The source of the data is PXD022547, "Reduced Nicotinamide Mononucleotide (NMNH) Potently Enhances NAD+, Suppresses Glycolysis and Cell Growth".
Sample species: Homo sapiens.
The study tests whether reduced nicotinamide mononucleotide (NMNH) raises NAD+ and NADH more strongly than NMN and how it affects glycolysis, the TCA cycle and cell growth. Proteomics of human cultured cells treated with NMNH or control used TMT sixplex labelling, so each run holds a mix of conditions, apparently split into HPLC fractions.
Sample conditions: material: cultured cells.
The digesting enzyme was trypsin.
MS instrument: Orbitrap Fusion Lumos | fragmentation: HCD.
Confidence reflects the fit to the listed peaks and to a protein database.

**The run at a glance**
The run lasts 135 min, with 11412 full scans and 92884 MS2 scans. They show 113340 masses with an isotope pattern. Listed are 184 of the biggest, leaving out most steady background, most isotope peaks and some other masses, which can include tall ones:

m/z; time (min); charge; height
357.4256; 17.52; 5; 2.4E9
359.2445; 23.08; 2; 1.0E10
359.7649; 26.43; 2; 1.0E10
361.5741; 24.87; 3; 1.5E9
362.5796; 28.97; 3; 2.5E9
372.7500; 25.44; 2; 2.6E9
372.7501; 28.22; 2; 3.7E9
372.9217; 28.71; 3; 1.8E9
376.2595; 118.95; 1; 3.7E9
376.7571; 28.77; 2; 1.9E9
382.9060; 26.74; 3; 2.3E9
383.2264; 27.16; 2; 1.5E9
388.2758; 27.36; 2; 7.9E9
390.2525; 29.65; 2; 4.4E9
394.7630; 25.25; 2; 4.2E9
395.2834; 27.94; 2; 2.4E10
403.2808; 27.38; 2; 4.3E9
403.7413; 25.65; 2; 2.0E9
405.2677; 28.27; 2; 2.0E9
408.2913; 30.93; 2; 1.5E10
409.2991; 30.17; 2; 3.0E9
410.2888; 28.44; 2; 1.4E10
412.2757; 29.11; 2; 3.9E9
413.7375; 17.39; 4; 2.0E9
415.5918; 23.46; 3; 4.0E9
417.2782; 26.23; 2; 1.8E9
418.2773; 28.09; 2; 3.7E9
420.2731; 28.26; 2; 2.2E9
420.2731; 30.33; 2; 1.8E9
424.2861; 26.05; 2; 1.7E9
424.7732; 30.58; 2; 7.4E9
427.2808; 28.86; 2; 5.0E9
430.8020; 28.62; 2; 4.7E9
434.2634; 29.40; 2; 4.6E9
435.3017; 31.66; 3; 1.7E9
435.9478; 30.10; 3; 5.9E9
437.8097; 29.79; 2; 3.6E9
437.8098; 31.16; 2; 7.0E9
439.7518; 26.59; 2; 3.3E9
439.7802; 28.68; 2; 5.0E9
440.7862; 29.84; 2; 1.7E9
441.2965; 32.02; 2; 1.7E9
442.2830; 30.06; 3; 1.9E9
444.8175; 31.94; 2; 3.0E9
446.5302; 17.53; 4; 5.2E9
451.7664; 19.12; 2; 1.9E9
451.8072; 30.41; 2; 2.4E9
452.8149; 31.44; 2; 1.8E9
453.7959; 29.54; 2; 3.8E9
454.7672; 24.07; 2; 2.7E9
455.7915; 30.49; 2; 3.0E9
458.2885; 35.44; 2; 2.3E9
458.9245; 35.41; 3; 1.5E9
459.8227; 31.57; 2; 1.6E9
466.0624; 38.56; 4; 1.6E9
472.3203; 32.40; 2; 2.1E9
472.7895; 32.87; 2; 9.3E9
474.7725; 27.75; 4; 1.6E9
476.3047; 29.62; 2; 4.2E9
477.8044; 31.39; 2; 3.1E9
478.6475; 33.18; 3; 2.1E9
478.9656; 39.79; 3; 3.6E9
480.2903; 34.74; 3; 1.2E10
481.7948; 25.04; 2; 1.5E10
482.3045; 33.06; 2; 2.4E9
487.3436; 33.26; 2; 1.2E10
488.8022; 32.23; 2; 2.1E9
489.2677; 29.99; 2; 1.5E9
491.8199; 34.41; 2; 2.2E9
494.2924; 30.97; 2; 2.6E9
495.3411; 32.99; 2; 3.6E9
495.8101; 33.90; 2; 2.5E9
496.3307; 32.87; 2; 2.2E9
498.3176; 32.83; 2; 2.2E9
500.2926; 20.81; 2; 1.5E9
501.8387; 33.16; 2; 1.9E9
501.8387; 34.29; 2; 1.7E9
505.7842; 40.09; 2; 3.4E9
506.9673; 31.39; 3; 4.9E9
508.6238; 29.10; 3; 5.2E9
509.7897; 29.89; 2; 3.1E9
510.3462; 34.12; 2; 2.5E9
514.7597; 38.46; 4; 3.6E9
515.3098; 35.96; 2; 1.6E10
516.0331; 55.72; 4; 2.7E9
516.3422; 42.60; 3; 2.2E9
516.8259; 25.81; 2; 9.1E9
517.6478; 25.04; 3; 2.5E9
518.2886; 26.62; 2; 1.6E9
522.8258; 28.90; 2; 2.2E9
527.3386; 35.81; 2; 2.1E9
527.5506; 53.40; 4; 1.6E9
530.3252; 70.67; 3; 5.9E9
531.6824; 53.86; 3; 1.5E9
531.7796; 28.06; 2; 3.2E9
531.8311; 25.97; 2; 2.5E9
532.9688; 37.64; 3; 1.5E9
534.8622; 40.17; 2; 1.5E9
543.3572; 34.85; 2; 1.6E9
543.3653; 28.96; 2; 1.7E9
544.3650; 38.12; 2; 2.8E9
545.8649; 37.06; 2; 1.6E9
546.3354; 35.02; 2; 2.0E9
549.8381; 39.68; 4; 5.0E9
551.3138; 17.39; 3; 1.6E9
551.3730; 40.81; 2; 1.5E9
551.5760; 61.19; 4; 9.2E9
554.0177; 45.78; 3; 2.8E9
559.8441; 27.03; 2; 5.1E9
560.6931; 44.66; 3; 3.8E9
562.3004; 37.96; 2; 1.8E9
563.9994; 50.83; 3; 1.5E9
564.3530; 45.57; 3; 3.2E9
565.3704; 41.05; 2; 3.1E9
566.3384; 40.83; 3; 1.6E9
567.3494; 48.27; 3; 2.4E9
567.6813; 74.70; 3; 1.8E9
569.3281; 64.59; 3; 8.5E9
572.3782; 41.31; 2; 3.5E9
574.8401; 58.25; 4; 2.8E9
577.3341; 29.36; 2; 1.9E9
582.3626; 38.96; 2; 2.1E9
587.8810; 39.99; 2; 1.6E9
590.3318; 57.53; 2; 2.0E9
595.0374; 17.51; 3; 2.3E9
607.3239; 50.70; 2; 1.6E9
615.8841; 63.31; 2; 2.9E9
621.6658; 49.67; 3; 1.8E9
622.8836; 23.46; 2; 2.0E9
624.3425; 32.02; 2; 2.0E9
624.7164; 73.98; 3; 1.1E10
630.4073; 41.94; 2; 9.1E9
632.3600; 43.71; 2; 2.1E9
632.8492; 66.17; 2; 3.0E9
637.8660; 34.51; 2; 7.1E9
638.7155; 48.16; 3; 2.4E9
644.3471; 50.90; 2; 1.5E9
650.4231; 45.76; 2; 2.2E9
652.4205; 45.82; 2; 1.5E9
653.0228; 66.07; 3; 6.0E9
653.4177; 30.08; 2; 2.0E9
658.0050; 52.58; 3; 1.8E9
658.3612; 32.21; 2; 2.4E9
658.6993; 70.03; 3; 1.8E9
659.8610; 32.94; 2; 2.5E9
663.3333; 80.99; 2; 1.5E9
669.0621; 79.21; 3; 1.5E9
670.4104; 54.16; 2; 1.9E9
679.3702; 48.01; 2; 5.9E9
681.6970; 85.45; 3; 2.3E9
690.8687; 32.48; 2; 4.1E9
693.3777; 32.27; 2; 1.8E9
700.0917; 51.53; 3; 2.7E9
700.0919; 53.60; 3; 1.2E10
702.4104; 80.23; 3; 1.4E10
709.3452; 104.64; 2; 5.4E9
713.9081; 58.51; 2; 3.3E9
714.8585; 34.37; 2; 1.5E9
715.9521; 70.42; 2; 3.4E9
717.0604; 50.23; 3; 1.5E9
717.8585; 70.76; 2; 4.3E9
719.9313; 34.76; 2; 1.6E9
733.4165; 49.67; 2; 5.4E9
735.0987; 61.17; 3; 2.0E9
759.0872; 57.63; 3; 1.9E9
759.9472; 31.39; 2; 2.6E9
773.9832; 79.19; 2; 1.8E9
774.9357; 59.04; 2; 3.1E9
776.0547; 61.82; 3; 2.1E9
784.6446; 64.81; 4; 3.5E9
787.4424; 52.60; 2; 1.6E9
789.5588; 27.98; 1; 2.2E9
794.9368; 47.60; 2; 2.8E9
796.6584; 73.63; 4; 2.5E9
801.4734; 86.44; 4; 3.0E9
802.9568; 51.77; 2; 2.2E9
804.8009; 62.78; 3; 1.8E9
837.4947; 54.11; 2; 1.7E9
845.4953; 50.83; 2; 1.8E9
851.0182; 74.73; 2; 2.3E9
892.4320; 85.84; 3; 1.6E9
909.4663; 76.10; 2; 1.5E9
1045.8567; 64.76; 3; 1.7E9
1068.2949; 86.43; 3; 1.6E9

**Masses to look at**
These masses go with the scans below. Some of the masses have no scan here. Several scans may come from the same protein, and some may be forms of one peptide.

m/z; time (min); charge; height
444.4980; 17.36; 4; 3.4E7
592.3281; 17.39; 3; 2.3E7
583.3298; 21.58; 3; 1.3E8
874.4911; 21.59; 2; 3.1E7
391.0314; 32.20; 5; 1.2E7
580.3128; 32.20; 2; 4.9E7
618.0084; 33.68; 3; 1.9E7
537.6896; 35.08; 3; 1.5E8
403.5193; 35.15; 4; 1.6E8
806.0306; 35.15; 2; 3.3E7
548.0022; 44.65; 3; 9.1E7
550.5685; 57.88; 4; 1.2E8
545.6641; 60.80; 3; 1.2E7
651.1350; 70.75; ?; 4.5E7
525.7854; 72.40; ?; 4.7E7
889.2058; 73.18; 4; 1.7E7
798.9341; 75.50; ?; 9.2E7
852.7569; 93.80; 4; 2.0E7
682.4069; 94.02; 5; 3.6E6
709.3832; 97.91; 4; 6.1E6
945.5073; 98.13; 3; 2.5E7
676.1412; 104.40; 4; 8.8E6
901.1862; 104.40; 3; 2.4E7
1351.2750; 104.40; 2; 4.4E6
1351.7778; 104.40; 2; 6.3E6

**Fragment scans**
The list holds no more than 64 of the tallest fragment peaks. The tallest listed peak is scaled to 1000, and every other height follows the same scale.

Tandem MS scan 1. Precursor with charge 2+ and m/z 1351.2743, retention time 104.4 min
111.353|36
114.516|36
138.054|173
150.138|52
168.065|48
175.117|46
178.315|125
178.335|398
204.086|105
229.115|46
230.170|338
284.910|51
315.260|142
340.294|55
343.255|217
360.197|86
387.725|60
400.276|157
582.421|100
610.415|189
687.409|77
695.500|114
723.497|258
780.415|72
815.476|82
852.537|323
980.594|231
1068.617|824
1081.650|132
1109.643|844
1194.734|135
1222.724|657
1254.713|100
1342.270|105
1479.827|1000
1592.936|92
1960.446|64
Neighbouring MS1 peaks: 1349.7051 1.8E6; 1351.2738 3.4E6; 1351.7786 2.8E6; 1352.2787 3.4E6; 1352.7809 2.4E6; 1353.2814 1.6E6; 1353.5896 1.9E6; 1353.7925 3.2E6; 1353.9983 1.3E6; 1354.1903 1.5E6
Assignment: [TMT6plex]-LGPLLEQEIPQSVPGVQTLLGAGR
ID confidence: 0.99
Peak annotations: 175.117 (y1); 230.170 (intact tag); 315.260 (a1); 343.255 (b1); 360.197 (y4); 400.276 (b2); 582.421 (a4); 610.415 (b4); 687.409 (y7); 695.500 (a5); 723.497 (b5); 815.476 (y8); 852.537 (b6); 980.594 (b7); 1068.617 (y11); 1081.650 (a8); 1109.643 (b8); 1194.734 (a9); 1222.724 (b9); 1254.713 (y13); 1342.270 (precursor-H2O(2+)); 1479.827 (y15); 1592.936 (y16)

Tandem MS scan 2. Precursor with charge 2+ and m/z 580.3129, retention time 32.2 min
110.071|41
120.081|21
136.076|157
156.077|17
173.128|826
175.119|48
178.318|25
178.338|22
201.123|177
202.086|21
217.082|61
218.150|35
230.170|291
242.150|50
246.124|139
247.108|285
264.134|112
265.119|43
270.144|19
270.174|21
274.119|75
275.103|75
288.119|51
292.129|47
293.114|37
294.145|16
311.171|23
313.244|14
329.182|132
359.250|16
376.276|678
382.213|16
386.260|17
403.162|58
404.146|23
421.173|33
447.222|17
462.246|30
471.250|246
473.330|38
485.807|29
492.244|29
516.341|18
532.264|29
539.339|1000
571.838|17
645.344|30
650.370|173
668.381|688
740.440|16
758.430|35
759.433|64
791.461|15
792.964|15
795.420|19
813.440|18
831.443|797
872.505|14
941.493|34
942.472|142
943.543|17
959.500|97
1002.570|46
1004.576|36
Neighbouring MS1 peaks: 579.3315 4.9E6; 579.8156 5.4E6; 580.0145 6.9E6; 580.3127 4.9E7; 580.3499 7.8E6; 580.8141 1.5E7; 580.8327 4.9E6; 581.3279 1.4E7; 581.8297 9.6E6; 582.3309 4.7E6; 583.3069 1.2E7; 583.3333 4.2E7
Assignment: SLQYEYK[TMT6plex]
ID confidence: 0.98
Peak annotations: 136.076 (imm. Y); 173.128 (a2); 201.123 (b2); 230.170 (intact tag); 242.150 (int LQ); 264.134 (int QY-CO); 265.119 (int YE-CO); 275.103 (int YE-H2O); 292.129 (int QY); 293.114 (int YE); 311.171 (b3-H2O); 329.182 (b3); 359.250 (y1-NH3); 376.276 (y1); 403.162 (int QYE-H2O); 421.173 (int QYE); 471.250 (y5-H2O(2+)); 492.244 (b4); 539.339 (y2); 650.370 (y3-H2O); 668.381 (y3); 813.440 (y4-H2O); 831.443 (y4); 941.493 (y5-H2O); 942.472 (y5-NH3); 959.500 (y5)

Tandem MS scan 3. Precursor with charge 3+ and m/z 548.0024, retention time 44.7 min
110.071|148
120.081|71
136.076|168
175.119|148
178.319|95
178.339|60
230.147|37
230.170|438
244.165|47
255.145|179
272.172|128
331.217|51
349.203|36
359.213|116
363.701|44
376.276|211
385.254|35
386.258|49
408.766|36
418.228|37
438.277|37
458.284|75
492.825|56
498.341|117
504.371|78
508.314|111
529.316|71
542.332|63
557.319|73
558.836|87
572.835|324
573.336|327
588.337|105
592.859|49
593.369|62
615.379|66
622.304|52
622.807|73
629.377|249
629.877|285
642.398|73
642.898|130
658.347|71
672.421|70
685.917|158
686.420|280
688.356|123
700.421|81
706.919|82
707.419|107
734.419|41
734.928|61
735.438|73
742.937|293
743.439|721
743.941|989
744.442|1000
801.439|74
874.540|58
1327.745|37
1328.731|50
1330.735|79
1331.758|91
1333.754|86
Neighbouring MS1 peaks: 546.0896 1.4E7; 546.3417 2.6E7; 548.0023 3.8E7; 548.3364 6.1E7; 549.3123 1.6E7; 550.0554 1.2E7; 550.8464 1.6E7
Assignment: [TMT6plex]-EVAEK[TMT6plex]ELLPR
ID confidence: 0.99
Peak annotations: 175.119 (y1); 230.170 (intact tag); 255.145 (y2-NH3); 272.172 (y2); 331.217 (a1); 359.213 (b1); 385.254 (y3); 458.284 (b2); 492.825 (y6(2+)); 498.341 (y4); 508.314 (b5(2+)); 529.316 (b3); 542.332 (precursor-NH3(3+)); 572.835 (b6(2+)); 573.336 (b6(2+) 13C); 592.859 (y8(2+)); 629.377 (b7(2+)); 629.877 (b7(2+) 13C); 642.398 (y9(2+)); 685.917 (b8(2+))

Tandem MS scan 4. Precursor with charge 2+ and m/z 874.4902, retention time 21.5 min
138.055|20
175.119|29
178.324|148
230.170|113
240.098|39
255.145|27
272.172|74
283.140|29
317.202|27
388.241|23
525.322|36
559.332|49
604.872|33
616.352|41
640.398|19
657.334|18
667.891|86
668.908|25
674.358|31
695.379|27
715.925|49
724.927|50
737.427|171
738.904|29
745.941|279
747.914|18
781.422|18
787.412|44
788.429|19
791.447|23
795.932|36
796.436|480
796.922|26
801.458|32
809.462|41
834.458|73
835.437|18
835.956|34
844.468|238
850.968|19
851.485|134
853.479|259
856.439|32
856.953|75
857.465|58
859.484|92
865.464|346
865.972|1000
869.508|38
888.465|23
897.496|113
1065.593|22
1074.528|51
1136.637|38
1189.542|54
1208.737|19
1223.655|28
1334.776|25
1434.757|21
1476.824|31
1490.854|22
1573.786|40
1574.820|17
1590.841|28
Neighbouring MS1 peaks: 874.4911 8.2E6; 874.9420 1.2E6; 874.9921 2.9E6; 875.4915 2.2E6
Assignment: [Acetyl]-SQPGQK[TMT6plex]PAASPRPR
ID confidence: 0.99
Peak annotations: 175.119 (y1); 230.170 (intact tag); 240.098 (b2-H2O); 255.145 (y2-NH3); 272.172 (y2); 283.140 (int QPG); 525.322 (y4); 604.872 (y9(2+)); 640.398 (int PGQK[TMT6plex]); 668.908 (y10(2+)); 737.427 (y12-NH3(2+)); 738.904 (b12(2+)); 745.941 (y12(2+)); 801.458 (y13-NH3(2+)); 834.458 (y8-NH3); 851.485 (y8); 865.972 (precursor-NH3(2+)); 869.508 (a6); 897.496 (b6); 1065.593 (b8); 1136.637 (b9); 1208.737 (y9); 1223.655 (b10); 1476.824 (b12); 1490.854 (y12)

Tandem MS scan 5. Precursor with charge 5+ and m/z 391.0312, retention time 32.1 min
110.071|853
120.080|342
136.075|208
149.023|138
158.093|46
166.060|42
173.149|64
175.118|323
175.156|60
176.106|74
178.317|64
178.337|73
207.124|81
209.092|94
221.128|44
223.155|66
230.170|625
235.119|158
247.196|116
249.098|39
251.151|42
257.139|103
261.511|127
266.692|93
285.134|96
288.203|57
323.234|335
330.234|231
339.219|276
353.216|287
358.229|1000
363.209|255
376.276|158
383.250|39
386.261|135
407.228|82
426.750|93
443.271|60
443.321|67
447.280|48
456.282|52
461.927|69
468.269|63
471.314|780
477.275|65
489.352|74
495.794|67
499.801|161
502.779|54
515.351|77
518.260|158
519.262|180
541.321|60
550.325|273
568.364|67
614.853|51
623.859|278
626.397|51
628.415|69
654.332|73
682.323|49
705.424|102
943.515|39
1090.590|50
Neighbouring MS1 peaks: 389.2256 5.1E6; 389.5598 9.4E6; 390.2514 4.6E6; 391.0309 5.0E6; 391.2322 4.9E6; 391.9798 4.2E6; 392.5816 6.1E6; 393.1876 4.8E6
Assignment: [TMT6plex]-QLPHFTSEHIK[TMT6plex]R
ID confidence: 0.99
Peak annotations: 110.071 (imm. H); 120.080 (imm. F); 158.093 (y1-NH3); 175.118 (y1); 207.124 (int PH-CO); 223.155 (int HI-CO); 230.170 (intact tag); 235.119 (int PH); 251.151 (int HI); 257.139 (int HF-CO); 261.511 (y4(3+)); 266.692 (y2(2+)); 285.134 (int HF); 323.234 (y3(2+)); 330.234 (a1); 353.216 (b4(2+)); 358.229 (b1); 383.250 (y4-NH3(2+)); 426.750 (b5(2+)); 443.321 (a2); 447.280 (y5-H2O(2+)); 456.282 (y5(2+)); 461.927 (y9(3+)); 468.269 (b6-H2O(2+)); 471.314 (b2); 477.275 (b6(2+)); 499.801 (y6(2+)); 515.351 (y2-NH3); 541.321 (y7-H2O(2+)); 550.325 (y7(2+)); 568.364 (b3); 614.853 (y8-H2O(2+)); 623.859 (y8(2+)); 705.424 (b4)

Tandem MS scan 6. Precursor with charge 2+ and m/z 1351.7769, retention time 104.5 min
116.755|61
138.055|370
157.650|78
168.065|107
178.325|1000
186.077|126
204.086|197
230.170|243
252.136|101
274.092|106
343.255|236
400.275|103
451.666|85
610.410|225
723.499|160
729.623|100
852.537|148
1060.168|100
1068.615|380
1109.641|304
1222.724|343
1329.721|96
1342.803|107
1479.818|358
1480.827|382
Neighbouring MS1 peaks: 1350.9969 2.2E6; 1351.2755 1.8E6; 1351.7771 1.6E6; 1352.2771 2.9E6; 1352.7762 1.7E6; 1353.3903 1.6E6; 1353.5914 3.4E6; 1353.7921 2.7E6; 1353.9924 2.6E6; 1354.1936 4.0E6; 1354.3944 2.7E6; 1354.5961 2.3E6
Assignment: [TMT6plex]-LGPLLEQEIPQSVPGVQTLLGAGR via the M+1 peak
ID confidence: 0.90
Peak annotations: 230.170 (intact tag); 343.255 (b1); 400.275 (b2); 610.410 (b4); 723.499 (b5); 852.537 (b6); 1068.615 (y11); 1109.641 (b8); 1222.724 (b9); 1479.818 (y15); 1480.827 (y15 13C)

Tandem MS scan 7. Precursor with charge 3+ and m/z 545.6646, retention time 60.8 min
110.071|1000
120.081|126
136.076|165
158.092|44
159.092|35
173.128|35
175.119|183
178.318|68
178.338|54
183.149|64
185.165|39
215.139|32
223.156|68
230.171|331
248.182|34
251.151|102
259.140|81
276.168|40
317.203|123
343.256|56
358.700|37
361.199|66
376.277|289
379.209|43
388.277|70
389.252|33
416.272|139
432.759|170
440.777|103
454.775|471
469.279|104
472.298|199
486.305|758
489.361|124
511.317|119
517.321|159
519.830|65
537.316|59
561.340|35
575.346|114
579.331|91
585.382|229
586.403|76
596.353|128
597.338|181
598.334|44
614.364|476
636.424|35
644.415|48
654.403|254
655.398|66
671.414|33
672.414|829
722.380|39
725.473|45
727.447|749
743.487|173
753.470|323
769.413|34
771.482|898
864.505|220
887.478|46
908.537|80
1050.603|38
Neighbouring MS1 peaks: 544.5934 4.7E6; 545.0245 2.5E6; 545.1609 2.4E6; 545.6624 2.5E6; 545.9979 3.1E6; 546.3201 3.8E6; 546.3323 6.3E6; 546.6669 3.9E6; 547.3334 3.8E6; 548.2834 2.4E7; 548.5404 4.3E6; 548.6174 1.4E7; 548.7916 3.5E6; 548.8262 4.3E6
Assignment: [TMT6plex]-LELSVHLQPITR
ID confidence: 0.99
Peak annotations: 110.071 (imm. H); 158.092 (y1-NH3); 175.119 (y1); 215.139 (int IT); 223.156 (int HL-CO); 230.171 (intact tag); 251.151 (int HL); 259.140 (y2-NH3); 276.168 (y2); 343.256 (b1); 379.209 (int HLQ); 389.252 (y3); 432.759 (y7(2+)); 454.775 (b6(2+)); 469.279 (y4-NH3); 472.298 (b2); 486.305 (y4); 511.317 (b7(2+)); 575.346 (b8(2+)); 585.382 (b3); 596.353 (y5-H2O); 597.338 (y5-NH3); 614.364 (y5); 644.415 (a4); 654.403 (b4-H2O); 671.414 (b10-H2O(2+)); 672.414 (b4); 727.447 (y6); 743.487 (a5); 753.470 (b5-H2O); 771.482 (b5); 864.505 (y7); 908.537 (b6); 1050.603 (y9)

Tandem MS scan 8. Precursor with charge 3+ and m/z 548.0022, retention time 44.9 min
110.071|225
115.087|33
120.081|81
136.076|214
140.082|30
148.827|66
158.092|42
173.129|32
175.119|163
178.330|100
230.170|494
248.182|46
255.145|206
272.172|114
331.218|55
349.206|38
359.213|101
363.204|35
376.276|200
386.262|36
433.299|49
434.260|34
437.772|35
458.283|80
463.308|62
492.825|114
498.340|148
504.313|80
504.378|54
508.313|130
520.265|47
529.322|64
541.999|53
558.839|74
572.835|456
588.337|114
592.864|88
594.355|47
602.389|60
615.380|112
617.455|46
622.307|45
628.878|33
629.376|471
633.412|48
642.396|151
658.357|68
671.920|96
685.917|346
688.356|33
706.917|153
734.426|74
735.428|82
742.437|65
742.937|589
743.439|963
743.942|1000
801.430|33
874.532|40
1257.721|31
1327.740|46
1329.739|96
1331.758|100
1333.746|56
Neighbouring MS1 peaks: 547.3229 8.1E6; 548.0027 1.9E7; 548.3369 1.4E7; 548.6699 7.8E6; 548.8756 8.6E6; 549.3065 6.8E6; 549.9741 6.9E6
The same precursor as scan 3 and at about the same time. The peaks in common include scan 3's b7(2+), b8(2+), y1, y2, y4, y6(2+), y8(2+) and y9(2+).
Assignment: [TMT6plex]-EVAEK[TMT6plex]ELLPR
ID confidence: 0.99
Peak annotations: 158.092 (y1-NH3); 175.119 (y1); 230.170 (intact tag); 255.145 (y2-NH3); 272.172 (y2); 331.218 (a1); 359.213 (b1); 458.283 (b2); 492.825 (y6(2+)); 498.340 (y4); 508.313 (b5(2+)); 529.322 (b3); 541.999 (precursor-H2O(3+)); 572.835 (b6(2+)); 592.864 (y8(2+)); 629.376 (b7(2+)); 642.396 (y9(2+)); 658.357 (b4); 685.917 (b8(2+))

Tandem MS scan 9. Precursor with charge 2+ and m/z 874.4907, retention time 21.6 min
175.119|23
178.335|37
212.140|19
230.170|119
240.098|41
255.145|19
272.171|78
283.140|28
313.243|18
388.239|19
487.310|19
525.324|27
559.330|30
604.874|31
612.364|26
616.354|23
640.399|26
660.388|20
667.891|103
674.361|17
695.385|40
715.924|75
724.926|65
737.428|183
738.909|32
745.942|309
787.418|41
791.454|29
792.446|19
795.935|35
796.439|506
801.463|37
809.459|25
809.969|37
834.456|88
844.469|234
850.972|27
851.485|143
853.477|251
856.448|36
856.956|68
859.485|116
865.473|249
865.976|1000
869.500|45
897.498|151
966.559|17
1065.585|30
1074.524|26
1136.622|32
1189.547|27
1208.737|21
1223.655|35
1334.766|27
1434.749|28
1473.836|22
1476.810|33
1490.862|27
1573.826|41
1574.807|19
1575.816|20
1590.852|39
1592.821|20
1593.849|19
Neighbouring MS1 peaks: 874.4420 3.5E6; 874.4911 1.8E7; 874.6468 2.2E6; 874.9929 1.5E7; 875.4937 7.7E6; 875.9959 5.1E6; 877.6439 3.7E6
The same precursor as scan 4 and at about the same time. The peaks in common include that scan's y1, y2, y4, y8, y9, y9(2+), y12 and y12(2+).
Assignment: [Acetyl]-SQPGQK[TMT6plex]PAASPRPR
ID confidence: 0.99
Peak annotations: 175.119 (y1); 230.170 (intact tag); 240.098 (b2-H2O); 255.145 (y2-NH3); 272.171 (y2); 283.140 (int QPG); 525.324 (y4); 604.874 (y9(2+)); 640.399 (int PGQK[TMT6plex]); 660.388 (y10-NH3(2+)); 737.428 (y12-NH3(2+)); 738.909 (b12(2+)); 745.942 (y12(2+)); 801.463 (y13-NH3(2+)); 809.969 (y13(2+)); 834.456 (y8-NH3); 851.485 (y8); 865.976 (precursor-NH3(2+)); 869.500 (a6); 897.498 (b6); 1065.585 (b8); 1136.622 (b9); 1208.737 (y9); 1223.655 (b10); 1473.836 (y12-NH3); 1476.810 (b12); 1490.862 (y12)

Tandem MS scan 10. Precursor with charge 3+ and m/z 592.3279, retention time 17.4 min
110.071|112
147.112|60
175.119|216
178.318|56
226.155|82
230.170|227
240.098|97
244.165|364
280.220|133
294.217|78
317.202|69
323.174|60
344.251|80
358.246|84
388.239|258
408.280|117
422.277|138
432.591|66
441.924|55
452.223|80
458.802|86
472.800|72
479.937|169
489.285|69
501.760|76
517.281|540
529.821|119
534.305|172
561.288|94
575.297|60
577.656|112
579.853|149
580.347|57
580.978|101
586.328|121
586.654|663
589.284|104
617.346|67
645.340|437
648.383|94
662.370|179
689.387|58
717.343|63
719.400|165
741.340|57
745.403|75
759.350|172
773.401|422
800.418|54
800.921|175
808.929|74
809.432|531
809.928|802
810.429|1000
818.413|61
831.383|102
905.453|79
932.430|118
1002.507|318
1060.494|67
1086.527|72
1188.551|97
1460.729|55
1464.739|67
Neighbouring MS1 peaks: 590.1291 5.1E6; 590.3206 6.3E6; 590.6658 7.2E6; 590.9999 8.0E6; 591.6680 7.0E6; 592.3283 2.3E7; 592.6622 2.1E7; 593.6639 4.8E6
Assignment: [TMT6plex]-K[TMT6plex]QQTNQHNYR
ID confidence: 0.99
Peak annotations: 110.071 (imm. H); 175.119 (y1); 230.170 (intact tag); 294.217 (b1(2+)); 358.246 (b2(2+)); 422.277 (b3(2+)); 452.223 (y3); 472.800 (b4(2+)); 529.821 (b5(2+)); 586.328 (precursor-H2O(3+)); 586.654 (precursor-NH3(3+)); 589.284 (y4); 717.343 (y5); 719.400 (b8(2+)); 831.383 (y6); 932.430 (y7); 1060.494 (y8); 1188.551 (y9)

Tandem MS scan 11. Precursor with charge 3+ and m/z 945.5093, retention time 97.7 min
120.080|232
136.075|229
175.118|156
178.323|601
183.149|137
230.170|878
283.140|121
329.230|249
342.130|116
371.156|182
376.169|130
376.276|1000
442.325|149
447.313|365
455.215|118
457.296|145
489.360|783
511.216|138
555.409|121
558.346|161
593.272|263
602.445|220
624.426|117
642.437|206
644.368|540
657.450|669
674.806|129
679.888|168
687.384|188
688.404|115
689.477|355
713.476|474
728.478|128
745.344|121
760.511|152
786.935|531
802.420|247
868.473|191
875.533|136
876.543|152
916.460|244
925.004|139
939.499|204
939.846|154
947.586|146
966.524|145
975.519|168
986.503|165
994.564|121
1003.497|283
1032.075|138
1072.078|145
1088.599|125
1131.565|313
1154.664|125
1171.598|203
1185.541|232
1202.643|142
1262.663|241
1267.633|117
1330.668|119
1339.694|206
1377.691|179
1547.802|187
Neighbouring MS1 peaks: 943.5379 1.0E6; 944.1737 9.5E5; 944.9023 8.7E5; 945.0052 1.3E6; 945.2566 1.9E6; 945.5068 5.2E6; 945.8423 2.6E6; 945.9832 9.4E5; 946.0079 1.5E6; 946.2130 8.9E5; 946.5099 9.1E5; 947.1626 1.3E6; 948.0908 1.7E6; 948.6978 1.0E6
Assignment: [TMT6plex]-TIENK[TMT6plex]QDAVDYLTWTFLYR
ID confidence: 0.98
Peak annotations: 120.080 (imm. F); 136.075 (imm. Y); 175.118 (y1); 230.170 (intact tag); 644.368 (b7(2+)); 679.888 (b8(2+)); 687.384 (b4); 786.935 (b10(2+)); 868.473 (b11(2+)); 925.004 (b12(2+)); 939.499 (precursor-H2O(3+)); 939.846 (precursor-NH3(3+)); 966.524 (b13-H2O(2+)); 975.519 (b13(2+)); 986.503 (y7); 1262.663 (y9); 1377.691 (y10); 1547.802 (y12)
Likely interfering peptide: [TMT6plex]-NLTEDNSQNQDLIAK[TMT6plex]MEEQGLADASLLK[TMT6plex] (4+), giving 376.276 (y1); 457.296 (b2); 489.360 (y2); 558.346 (b3); 602.445 (y3); 689.477 (y4); 760.511 (y5); 802.420 (b5); 875.533 (y6); 916.460 (b6)

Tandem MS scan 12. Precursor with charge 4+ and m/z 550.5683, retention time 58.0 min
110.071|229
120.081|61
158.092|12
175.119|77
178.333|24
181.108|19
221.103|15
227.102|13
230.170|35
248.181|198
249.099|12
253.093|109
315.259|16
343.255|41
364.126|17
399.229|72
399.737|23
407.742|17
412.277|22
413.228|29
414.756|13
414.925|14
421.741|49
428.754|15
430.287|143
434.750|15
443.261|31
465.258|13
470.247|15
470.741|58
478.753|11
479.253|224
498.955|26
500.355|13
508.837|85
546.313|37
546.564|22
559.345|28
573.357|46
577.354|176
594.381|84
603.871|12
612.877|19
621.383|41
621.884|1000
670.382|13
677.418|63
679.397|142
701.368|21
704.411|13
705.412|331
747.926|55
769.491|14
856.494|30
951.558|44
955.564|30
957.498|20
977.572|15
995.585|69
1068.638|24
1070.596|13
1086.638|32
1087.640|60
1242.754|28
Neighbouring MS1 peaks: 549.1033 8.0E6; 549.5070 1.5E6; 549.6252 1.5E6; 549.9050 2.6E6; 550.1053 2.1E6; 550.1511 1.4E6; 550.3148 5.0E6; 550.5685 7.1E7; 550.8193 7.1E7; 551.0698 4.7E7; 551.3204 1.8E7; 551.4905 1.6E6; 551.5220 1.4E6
Assignment: unassigned

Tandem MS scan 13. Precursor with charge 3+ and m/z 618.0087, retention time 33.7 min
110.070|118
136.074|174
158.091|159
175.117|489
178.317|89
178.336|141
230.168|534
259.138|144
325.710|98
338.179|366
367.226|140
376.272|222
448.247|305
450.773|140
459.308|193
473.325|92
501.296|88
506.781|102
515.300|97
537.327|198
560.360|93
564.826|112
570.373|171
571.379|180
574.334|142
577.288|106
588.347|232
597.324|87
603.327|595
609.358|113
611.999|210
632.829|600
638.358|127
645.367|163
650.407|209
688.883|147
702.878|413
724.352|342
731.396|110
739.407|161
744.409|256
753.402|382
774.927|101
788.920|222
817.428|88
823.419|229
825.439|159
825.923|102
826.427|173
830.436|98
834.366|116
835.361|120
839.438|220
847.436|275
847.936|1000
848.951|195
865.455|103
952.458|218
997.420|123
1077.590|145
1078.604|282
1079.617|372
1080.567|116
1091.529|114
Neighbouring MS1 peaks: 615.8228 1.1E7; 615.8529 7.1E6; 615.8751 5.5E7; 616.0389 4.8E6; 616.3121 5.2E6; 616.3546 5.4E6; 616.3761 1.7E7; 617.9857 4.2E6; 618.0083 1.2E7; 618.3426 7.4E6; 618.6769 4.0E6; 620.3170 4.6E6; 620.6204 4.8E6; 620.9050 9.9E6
Assignment: TK[TMT6plex]EGVREVFETATR
ID confidence: 0.99
Peak annotations: 158.091 (y1-NH3); 175.117 (y1); 230.168 (intact tag); 259.138 (y2-NH3); 448.247 (y4); 450.773 (b6(2+)); 459.308 (b2); 506.781 (b7-NH3(2+)); 560.360 (a3); 564.826 (b8(2+)); 577.288 (y5); 588.347 (b3); 611.999 (precursor-H2O(3+)); 632.829 (y11(2+)); 638.358 (b9(2+)); 645.367 (b4); 702.878 (b10(2+)); 724.352 (y6); 753.402 (b11(2+)); 788.920 (b12(2+)); 823.419 (y7); 830.436 (b13-H2O(2+)); 839.438 (b13(2+)); 952.458 (y8); 1091.529 (y9-NH3)

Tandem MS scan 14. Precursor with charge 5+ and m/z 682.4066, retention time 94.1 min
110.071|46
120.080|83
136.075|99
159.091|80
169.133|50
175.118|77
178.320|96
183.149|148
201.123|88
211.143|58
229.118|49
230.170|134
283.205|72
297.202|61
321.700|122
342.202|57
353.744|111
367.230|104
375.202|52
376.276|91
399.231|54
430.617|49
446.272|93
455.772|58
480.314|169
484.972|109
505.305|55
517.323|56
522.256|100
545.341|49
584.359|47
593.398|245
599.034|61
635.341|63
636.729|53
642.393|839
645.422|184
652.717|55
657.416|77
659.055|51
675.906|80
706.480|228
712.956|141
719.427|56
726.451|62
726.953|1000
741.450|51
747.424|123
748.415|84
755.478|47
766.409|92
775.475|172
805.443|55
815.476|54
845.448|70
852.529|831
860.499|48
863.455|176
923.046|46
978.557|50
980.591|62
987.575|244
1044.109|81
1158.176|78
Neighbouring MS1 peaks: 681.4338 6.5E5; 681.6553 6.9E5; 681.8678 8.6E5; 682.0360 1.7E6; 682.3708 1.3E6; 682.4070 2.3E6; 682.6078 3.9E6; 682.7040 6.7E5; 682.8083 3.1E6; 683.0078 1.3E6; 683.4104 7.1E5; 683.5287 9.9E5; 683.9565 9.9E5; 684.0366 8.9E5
Assignment: [TMT6plex]-HLILPEK[TMT6plex]YPPPTELLDLQPLPVSALR
ID confidence: 0.99
Peak annotations: 110.071 (imm. H); 136.075 (imm. Y); 175.118 (y1); 183.149 (int LP-CO); 201.123 (int LD-CO); 211.143 (int LP); 229.118 (int LD); 230.170 (intact tag); 297.202 (b3(2+)); 321.700 (y6(2+)); 342.202 (int LLD); 353.744 (b4(2+)); 367.230 (b1); 430.617 (b7(3+)); 446.272 (y4); 480.314 (b2); 484.972 (b8(3+)); 517.323 (b9(3+)); 522.256 (int PPPTE); 545.341 (y5); 584.359 (int PEK[TMT6plex]); 593.398 (b3); 635.341 (int PPPTEL); 642.393 (y6); 645.422 (b7(2+)); 706.480 (b4); 726.953 (b8(2+)); 747.424 (int PEK[TMT6plex]Y); 755.478 (y7); 775.475 (b9(2+)); 852.529 (y8); 923.046 (b12(2+)); 978.557 (y18(2+)); 980.591 (y9); 987.575 (b13(2+)); 1044.109 (b14(2+)); 1158.176 (b16(2+))

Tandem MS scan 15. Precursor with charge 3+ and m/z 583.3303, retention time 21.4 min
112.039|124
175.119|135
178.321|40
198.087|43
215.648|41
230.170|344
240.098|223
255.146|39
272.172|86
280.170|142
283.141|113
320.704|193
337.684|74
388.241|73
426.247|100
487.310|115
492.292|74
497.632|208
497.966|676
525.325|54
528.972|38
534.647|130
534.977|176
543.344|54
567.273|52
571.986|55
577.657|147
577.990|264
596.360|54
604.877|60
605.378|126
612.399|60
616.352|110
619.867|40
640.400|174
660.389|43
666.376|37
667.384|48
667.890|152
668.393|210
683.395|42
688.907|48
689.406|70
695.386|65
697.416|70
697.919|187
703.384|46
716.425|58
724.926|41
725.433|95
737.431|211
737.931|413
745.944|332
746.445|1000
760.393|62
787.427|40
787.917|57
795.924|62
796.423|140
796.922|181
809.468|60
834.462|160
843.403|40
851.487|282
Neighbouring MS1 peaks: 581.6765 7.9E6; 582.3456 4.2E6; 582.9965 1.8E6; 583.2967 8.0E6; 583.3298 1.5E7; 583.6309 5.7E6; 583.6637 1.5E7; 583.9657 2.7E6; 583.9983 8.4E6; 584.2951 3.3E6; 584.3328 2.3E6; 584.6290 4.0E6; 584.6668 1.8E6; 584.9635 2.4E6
Same neutral mass as scan 9, in a different charge state and at about the same time. The peaks in common include scan 9's y1, y2, y4, y8, y9(2+) and y12(2+).
Assignment: [Acetyl]-SQPGQK[TMT6plex]PAASPRPR
ID confidence: 0.99
Peak annotations: 175.119 (y1); 230.170 (intact tag); 240.098 (b2-H2O); 255.146 (y2-NH3); 272.172 (y2); 283.141 (int QPG); 426.247 (y8(2+)); 497.632 (y12(3+)); 525.325 (y4); 543.344 (int GQK[TMT6plex]); 577.657 (precursor-NH3(3+)); 577.990 (precursor-NH3(3+) 13C); 596.360 (y9-NH3(2+)); 604.877 (y9(2+)); 640.400 (int PGQK[TMT6plex]); 660.389 (y10-NH3(2+)); 666.376 (y6-NH3); 683.395 (y6); 688.907 (y11-NH3(2+)); 689.406 (y11-NH3(2+) 13C); 697.416 (y11(2+)); 737.431 (y12-NH3(2+)); 745.944 (y12(2+)); 834.462 (y8-NH3); 851.487 (y8)

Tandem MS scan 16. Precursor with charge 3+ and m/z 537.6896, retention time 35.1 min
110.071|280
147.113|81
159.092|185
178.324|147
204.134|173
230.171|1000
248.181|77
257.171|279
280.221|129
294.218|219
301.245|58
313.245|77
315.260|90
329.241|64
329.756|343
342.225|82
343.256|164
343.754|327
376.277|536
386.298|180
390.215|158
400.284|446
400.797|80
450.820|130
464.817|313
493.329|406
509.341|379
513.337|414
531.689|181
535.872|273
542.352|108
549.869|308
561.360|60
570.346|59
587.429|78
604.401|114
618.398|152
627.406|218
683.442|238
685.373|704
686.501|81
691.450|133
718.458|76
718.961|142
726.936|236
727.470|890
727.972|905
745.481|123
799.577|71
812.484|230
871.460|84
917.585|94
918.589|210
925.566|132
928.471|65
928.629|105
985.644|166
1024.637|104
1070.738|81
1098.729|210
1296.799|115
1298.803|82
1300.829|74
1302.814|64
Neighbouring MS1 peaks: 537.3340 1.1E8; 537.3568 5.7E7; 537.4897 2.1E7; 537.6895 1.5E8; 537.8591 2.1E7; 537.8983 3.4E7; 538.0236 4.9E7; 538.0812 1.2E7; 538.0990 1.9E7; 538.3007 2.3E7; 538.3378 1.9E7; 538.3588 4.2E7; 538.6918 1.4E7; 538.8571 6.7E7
Assignment: [TMT6plex]-K[TMT6plex]TPTVIHK[TMT6plex]
ID confidence: 0.90
Peak annotations: 110.071 (imm. H); 230.171 (intact tag); 257.171 (y2(2+)); 294.218 (b1(2+)); 376.277 (y1); 493.329 (b5(2+)); 513.337 (y2); 531.689 (precursor-H2O(3+)); 549.869 (b6(2+)); 587.429 (b1); 618.398 (b7(2+)); 985.644 (b5); 1024.637 (y7); 1070.738 (a6); 1098.729 (b6)

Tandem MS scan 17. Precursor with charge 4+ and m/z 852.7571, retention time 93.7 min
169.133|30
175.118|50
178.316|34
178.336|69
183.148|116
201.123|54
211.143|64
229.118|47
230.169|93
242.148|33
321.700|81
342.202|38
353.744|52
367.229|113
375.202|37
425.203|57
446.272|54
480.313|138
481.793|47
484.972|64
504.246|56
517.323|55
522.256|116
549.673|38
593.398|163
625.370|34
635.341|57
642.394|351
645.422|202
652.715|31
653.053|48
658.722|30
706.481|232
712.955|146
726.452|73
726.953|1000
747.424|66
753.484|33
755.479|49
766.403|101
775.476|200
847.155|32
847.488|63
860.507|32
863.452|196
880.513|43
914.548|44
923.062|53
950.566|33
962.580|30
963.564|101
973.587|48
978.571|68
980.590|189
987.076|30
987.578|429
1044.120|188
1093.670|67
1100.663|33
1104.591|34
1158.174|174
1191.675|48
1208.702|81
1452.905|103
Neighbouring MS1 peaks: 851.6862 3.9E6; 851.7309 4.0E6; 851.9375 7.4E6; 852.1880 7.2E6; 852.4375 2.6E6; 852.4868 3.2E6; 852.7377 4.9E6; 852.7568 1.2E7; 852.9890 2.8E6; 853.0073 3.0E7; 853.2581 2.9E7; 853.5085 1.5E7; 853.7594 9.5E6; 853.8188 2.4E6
Same neutral mass as scan 14, at another charge and at about the same time. The peaks in common include scan 14's b16(2+), y1, y4, y6, y6(2+), y7, y9 and y18(2+).
Assignment: [TMT6plex]-HLILPEK[TMT6plex]YPPPTELLDLQPLPVSALR
ID confidence: 0.99
Peak annotations: 175.118 (y1); 183.148 (int LP-CO); 201.123 (int LD-CO); 211.143 (int LP); 229.118 (int LD); 230.169 (intact tag); 242.148 (int LQ); 321.700 (y6(2+)); 342.202 (int LLD); 353.744 (b4(2+)); 367.229 (b1); 425.203 (int PPTE); 446.272 (y4); 480.313 (b2); 481.793 (y9-H2O(2+)); 484.972 (b8(3+)); 517.323 (b9(3+)); 522.256 (int PPPTE); 549.673 (b10(3+)); 593.398 (b3); 625.370 (y6-NH3); 635.341 (int PPPTEL); 642.394 (y6); 645.422 (b7(2+)); 658.722 (b13(3+)); 706.481 (b4); 726.953 (b8(2+)); 747.424 (int PEK[TMT6plex]Y); 755.479 (y7); 775.476 (b9(2+)); 923.062 (b12(2+)); 962.580 (y9-H2O); 963.564 (y9-NH3); 978.571 (y18(2+)); 980.590 (y9); 987.578 (b13(2+)); 1044.120 (b14(2+)); 1093.670 (y10); 1100.663 (b15(2+)); 1158.174 (b16(2+)); 1191.675 (y11-NH3); 1208.702 (y11); 1452.905 (b8)

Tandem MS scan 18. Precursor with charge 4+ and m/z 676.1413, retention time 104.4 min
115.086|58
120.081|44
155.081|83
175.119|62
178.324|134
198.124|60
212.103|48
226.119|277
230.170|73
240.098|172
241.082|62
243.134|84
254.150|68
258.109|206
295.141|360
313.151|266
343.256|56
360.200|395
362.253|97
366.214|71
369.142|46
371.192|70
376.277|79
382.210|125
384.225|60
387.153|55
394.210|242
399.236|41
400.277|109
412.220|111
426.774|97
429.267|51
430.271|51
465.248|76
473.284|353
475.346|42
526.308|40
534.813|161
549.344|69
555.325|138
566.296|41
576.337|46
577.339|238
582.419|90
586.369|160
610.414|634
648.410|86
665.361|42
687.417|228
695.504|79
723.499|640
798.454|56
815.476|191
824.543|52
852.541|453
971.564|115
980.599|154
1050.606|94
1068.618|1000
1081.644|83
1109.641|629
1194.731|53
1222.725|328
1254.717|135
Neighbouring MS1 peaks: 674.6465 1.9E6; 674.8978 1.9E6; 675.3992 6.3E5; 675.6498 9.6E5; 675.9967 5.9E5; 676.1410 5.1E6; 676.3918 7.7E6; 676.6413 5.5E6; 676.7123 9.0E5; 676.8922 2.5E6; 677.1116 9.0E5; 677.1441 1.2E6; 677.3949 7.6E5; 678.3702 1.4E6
Same neutral mass as scan 1, in a different charge state and at about the same time. Shared peaks include scan 1's b8, b9, y1, y4, y7, y8, y11 and y13.
Assignment: [TMT6plex]-LGPLLEQEIPQSVPGVQTLLGAGR
ID confidence: 0.99
Peak annotations: 155.081 (int GP); 175.119 (y1); 198.124 (int PQ-CO); 226.119 (int PQ); 230.170 (intact tag); 240.098 (int EQ-H2O); 243.134 (int LE); 254.150 (int VPG); 258.109 (int EQ); 295.141 (int PQS-H2O); 313.151 (int PQS); 343.256 (b1); 360.200 (y4); 369.142 (int EQE-H2O); 371.192 (int LEQ); 382.210 (int PGVQ); 387.153 (int EQE); 399.236 (y8-H2O(2+)); 400.277 (b2); 412.220 (int PQSV); 473.284 (y5); 534.813 (y11(2+)); 566.296 (int PQSVPG); 582.419 (a4); 586.369 (y6); 610.414 (b4); 687.417 (y7); 695.504 (a5); 723.499 (b5); 798.454 (y8-NH3); 815.476 (y8); 824.543 (a6); 852.541 (b6); 971.564 (y10); 980.599 (b7); 1050.606 (y11-H2O); 1068.618 (y11); 1081.644 (a8); 1109.641 (b8); 1194.731 (a9); 1222.725 (b9); 1254.717 (y13)

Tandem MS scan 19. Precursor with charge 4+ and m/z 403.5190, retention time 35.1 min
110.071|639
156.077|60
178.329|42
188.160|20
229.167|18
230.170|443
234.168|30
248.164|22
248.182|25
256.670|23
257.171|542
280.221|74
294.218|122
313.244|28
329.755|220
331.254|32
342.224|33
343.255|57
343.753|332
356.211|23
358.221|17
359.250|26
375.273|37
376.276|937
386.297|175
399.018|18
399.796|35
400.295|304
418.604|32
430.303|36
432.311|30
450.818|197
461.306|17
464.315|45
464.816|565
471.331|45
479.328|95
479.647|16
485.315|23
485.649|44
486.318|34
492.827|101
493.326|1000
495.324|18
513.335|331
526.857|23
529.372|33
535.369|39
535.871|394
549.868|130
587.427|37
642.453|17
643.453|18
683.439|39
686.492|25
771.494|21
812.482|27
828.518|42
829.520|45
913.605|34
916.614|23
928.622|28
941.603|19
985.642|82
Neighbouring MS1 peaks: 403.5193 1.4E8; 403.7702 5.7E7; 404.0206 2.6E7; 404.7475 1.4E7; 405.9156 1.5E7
The same neutral mass as scan 16, at another charge and at about the same time. Recurring here: that scan's b1, b1(2+), b5, b5(2+), b6(2+), y1, y2 and y2(2+).
Assignment: [TMT6plex]-K[TMT6plex]TPTVIHK[TMT6plex]
ID confidence: 0.95
Peak annotations: 110.071 (imm. H); 230.170 (intact tag); 257.171 (y2(2+)); 294.218 (b1(2+)); 359.250 (y1-NH3); 376.276 (y1); 399.018 (precursor-H2O(4+)); 493.326 (b5(2+)); 495.324 (y2-H2O); 513.335 (y2); 549.868 (b6(2+)); 587.427 (b1); 985.642 (b5)

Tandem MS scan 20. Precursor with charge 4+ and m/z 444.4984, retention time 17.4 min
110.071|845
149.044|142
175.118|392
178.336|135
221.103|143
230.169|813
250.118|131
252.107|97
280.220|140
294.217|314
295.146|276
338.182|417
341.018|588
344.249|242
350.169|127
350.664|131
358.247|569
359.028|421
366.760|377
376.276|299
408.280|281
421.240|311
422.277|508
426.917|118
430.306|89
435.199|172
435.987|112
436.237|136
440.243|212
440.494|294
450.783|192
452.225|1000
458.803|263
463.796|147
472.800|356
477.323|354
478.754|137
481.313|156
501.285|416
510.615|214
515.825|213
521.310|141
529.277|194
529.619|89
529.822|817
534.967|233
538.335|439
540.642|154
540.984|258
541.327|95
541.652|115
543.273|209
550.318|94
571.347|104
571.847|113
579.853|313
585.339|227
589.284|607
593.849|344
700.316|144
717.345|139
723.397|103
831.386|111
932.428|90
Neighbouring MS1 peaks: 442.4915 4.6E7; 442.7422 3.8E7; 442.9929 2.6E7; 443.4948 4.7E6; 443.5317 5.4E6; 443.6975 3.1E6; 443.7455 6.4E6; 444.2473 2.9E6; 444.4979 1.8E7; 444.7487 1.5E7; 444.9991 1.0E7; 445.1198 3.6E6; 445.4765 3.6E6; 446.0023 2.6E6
Same neutral mass as scan 10, at another charge and at about the same time. The peaks in common include that scan's b4(2+), b5(2+), y1, y3, y4, y5, y6 and y7.
Assignment: [TMT6plex]-K[TMT6plex]QQTNQHNYR
ID confidence: 0.99
Peak annotations: 110.071 (imm. H); 175.118 (y1); 230.169 (intact tag); 252.107 (int HN); 294.217 (b1(2+)); 295.146 (y4(2+)); 338.182 (y2); 350.664 (y5-NH3(2+)); 358.247 (b2(2+)); 422.277 (b3(2+)); 435.199 (y3-NH3); 440.243 (precursor-NH3(4+)); 440.494 (precursor-NH3(4+) 13C); 452.225 (y3); 463.796 (b4-H2O(2+)); 472.800 (b4(2+)); 521.310 (b5-NH3(2+)); 529.822 (b5(2+)); 585.339 (b6-NH3(2+)); 589.284 (y4); 593.849 (b6(2+)); 700.316 (y5-NH3); 717.345 (y5); 831.386 (y6); 932.428 (y7)

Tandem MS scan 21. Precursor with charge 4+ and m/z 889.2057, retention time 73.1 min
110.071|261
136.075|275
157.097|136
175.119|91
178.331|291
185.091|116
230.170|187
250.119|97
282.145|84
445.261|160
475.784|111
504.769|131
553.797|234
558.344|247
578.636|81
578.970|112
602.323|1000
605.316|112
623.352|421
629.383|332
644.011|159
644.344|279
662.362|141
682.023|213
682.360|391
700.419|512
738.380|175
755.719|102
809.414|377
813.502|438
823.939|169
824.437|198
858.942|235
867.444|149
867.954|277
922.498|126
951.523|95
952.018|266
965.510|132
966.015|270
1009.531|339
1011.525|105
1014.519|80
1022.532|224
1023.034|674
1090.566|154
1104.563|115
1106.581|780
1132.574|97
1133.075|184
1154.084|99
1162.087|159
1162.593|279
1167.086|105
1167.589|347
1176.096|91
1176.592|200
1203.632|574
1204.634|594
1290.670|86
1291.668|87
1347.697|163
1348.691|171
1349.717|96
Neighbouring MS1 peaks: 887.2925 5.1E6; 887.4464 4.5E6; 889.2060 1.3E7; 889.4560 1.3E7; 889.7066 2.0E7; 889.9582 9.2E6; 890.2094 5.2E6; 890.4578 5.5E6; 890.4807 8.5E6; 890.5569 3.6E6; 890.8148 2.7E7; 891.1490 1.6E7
Assignment: [TMT6plex]-GSALAALHC[Carbamidomethyl]GRPPESPVNYGSPPSIADTLFSR
ID confidence: 0.99
Peak annotations: 110.071 (imm. H); 136.075 (imm. Y); 157.097 (int SP-CO); 175.119 (y1); 185.091 (int SP); 230.170 (intact tag); 282.145 (int SPP); 445.261 (b3); 475.784 (b8(2+)); 553.797 (y10(2+)); 558.344 (b4); 578.636 (b15(3+)); 578.970 (b15(3+) 13C); 602.323 (y11(2+)); 623.352 (y5); 629.383 (b5); 644.011 (b17(3+)); 644.344 (b17(3+) 13C); 662.362 (b11(2+)); 682.023 (b18(3+)); 682.360 (b18(3+) 13C); 700.419 (b6); 738.380 (y6); 809.414 (y7); 813.502 (b7); 823.939 (b14(2+)); 824.437 (b14(2+) 13C); 858.942 (b15-NH3(2+)); 867.444 (b15(2+)); 922.498 (y8); 965.510 (b17(2+)); 966.015 (b17(2+) 13C); 1009.531 (y9); 1022.532 (b18(2+)); 1106.581 (y10); 1132.574 (b20(2+)); 1133.075 (b20(2+) 13C); 1167.086 (b21-H2O(2+)); 1167.589 (b21-NH3(2+)); 1176.096 (b21(2+)); 1176.592 (b21(2+) 13C); 1203.632 (y11); 1204.634 (y11 13C); 1290.670 (y12); 1291.668 (y12 13C); 1347.697 (y13); 1348.691 (y13 13C)

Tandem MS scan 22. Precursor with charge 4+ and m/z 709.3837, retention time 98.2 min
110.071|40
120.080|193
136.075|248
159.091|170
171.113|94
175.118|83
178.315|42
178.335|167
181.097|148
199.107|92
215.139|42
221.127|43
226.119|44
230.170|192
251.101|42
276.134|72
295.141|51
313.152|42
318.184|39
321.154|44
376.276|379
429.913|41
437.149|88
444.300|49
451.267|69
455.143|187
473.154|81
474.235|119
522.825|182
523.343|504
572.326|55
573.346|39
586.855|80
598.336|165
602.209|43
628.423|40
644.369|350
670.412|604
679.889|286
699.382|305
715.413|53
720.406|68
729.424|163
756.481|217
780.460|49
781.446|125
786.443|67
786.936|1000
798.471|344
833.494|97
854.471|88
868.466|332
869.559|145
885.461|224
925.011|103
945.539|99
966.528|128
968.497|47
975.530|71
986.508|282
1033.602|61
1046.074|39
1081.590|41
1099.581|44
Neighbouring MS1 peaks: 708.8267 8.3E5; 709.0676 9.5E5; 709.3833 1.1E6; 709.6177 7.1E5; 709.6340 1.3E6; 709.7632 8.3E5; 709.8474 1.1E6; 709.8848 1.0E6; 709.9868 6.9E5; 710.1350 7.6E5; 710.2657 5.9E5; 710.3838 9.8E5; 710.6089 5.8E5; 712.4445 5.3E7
The same neutral mass as scan 11, in a different charge state. Recurring here: that scan's b7(2+), b8(2+), b10(2+), b11(2+), b12(2+), b13(2+), y1 and y7.
Assignment: [TMT6plex]-TIENK[TMT6plex]QDAVDYLTWTFLYR
ID confidence: 0.99
Peak annotations: 120.080 (imm. F); 136.075 (imm. Y); 159.091 (imm. W); 171.113 (int AV); 175.118 (y1); 215.139 (int LT); 230.170 (intact tag); 321.154 (y2-NH3); 444.300 (b2); 451.267 (y3); 522.825 (b5(2+)); 573.346 (b3); 586.855 (b6(2+)); 598.336 (y4); 644.369 (b7(2+)); 679.889 (b8(2+)); 699.382 (y5); 720.406 (b9-H2O(2+)); 729.424 (b9(2+)); 786.936 (b10(2+)); 868.466 (b11(2+)); 885.461 (y6); 925.011 (b12(2+)); 966.528 (b13-H2O(2+)); 968.497 (y7-H2O); 975.530 (b13(2+)); 986.508 (y7); 1081.590 (y8-H2O); 1099.581 (y8)

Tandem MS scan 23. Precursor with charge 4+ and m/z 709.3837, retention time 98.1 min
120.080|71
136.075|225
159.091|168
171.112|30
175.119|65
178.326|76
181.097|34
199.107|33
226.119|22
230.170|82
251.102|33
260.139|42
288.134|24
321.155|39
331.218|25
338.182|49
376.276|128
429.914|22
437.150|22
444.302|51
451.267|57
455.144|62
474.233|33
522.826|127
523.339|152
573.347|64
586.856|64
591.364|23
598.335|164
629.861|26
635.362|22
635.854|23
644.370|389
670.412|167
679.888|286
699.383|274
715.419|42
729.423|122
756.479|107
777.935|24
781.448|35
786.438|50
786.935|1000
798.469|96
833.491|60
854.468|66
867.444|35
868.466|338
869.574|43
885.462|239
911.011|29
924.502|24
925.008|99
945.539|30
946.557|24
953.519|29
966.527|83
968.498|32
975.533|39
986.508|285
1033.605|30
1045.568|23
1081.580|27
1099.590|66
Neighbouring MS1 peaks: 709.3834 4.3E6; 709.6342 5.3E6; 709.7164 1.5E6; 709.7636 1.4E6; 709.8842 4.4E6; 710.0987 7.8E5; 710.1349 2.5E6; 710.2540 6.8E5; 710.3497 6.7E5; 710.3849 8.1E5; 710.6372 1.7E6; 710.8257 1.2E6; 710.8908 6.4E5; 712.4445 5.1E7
Same precursor as scan 22 and at about the same time. The peaks in common include that scan's b13(2+), y1, y3, y4, y5, y6, y7 and y8.
Assignment: [TMT6plex]-TIENK[TMT6plex]QDAVDYLTWTFLYR
ID confidence: 0.99
Peak annotations: 120.080 (imm. F); 136.075 (imm. Y); 159.091 (imm. W); 171.112 (int AV); 175.119 (y1); 230.170 (intact tag); 260.139 (int TW-CO); 288.134 (int TW); 321.155 (y2-NH3); 331.218 (b1); 338.182 (y2); 444.302 (b2); 451.267 (y3); 522.826 (b5(2+)); 573.347 (b3); 586.856 (b6(2+)); 598.335 (y4); 635.362 (b7-H2O(2+)); 635.854 (b7-NH3(2+)); 644.370 (b7(2+)); 679.888 (b8(2+)); 699.383 (y5); 729.423 (b9(2+)); 777.935 (b10-H2O(2+)); 786.935 (b10(2+)); 867.444 (y6-H2O); 868.466 (b11(2+)); 885.462 (y6); 925.008 (b12(2+)); 966.527 (b13-H2O(2+)); 968.498 (y7-H2O); 975.533 (b13(2+)); 986.508 (y7); 1081.580 (y8-H2O); 1099.590 (y8)

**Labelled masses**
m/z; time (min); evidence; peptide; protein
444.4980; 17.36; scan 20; [TMT6plex]-K[TMT6plex]QQTNQHNYR; PHIP
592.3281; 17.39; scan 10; [TMT6plex]-K[TMT6plex]QQTNQHNYR; PHIP
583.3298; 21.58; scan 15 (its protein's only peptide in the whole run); [Acetyl]-SQPGQK[TMT6plex]PAASPRPR; CAST (rests on one peptide)
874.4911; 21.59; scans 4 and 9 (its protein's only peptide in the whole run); [Acetyl]-SQPGQK[TMT6plex]PAASPRPR; CAST (rests on one peptide)
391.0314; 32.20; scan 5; [TMT6plex]-QLPHFTSEHIK[TMT6plex]R; SNRNP200
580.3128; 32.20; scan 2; SLQYEYK[TMT6plex]; SNRNP200
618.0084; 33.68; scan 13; TK[TMT6plex]EGVREVFETATR; RHOB
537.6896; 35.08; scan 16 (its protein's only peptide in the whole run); [TMT6plex]-K[TMT6plex]TPTVIHK[TMT6plex]; GTPBP4 (rests on one peptide)
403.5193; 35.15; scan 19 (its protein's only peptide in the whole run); [TMT6plex]-K[TMT6plex]TPTVIHK[TMT6plex]; GTPBP4 (rests on one peptide)
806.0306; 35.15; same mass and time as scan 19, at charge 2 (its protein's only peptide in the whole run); [TMT6plex]-K[TMT6plex]TPTVIHK[TMT6plex]; GTPBP4 (rests on one peptide)
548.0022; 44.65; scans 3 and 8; [TMT6plex]-EVAEK[TMT6plex]ELLPR; PHIP
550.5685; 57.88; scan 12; unassigned; -
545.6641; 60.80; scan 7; [TMT6plex]-LELSVHLQPITR; SNRNP200
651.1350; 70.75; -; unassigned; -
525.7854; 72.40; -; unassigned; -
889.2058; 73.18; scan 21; [TMT6plex]-GSALAALHC[Carbamidomethyl]GRPPESPVNYGSPPSIADTLFSR; PHIP
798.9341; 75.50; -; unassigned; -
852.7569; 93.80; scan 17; [TMT6plex]-HLILPEK[TMT6plex]YPPPTELLDLQPLPVSALR; SNRNP200
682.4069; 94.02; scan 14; [TMT6plex]-HLILPEK[TMT6plex]YPPPTELLDLQPLPVSALR; SNRNP200
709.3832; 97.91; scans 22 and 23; [TMT6plex]-TIENK[TMT6plex]QDAVDYLTWTFLYR; SNRNP200
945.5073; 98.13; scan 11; [TMT6plex]-TIENK[TMT6plex]QDAVDYLTWTFLYR; SNRNP200
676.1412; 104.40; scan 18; [TMT6plex]-LGPLLEQEIPQSVPGVQTLLGAGR; PHIP
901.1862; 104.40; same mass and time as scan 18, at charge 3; [TMT6plex]-LGPLLEQEIPQSVPGVQTLLGAGR; PHIP
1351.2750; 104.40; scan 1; [TMT6plex]-LGPLLEQEIPQSVPGVQTLLGAGR; PHIP
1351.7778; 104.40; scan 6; [TMT6plex]-LGPLLEQEIPQSVPGVQTLLGAGR via the M+1 peak; PHIP

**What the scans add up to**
- Scans 1, 3, 6, 8, 10, 18, 20 and 21: 4 peptides of PH-interacting protein (PHIP, Q8WWQ0). These scans cover residues 38-47, 82-105, 122-153 and 788-797 of its 1821 residues.
- Scans 2, 5, 7, 11, 14, 17, 22 and 23: 5 peptides of U5 small nuclear ribonucleoprotein 200 kDa helicase (SNRNP200, O75643). These scans cover residues 8-14, 1184-1195, 1288-1313, 1744-1762 and 1962-1973 of its 2136 residues.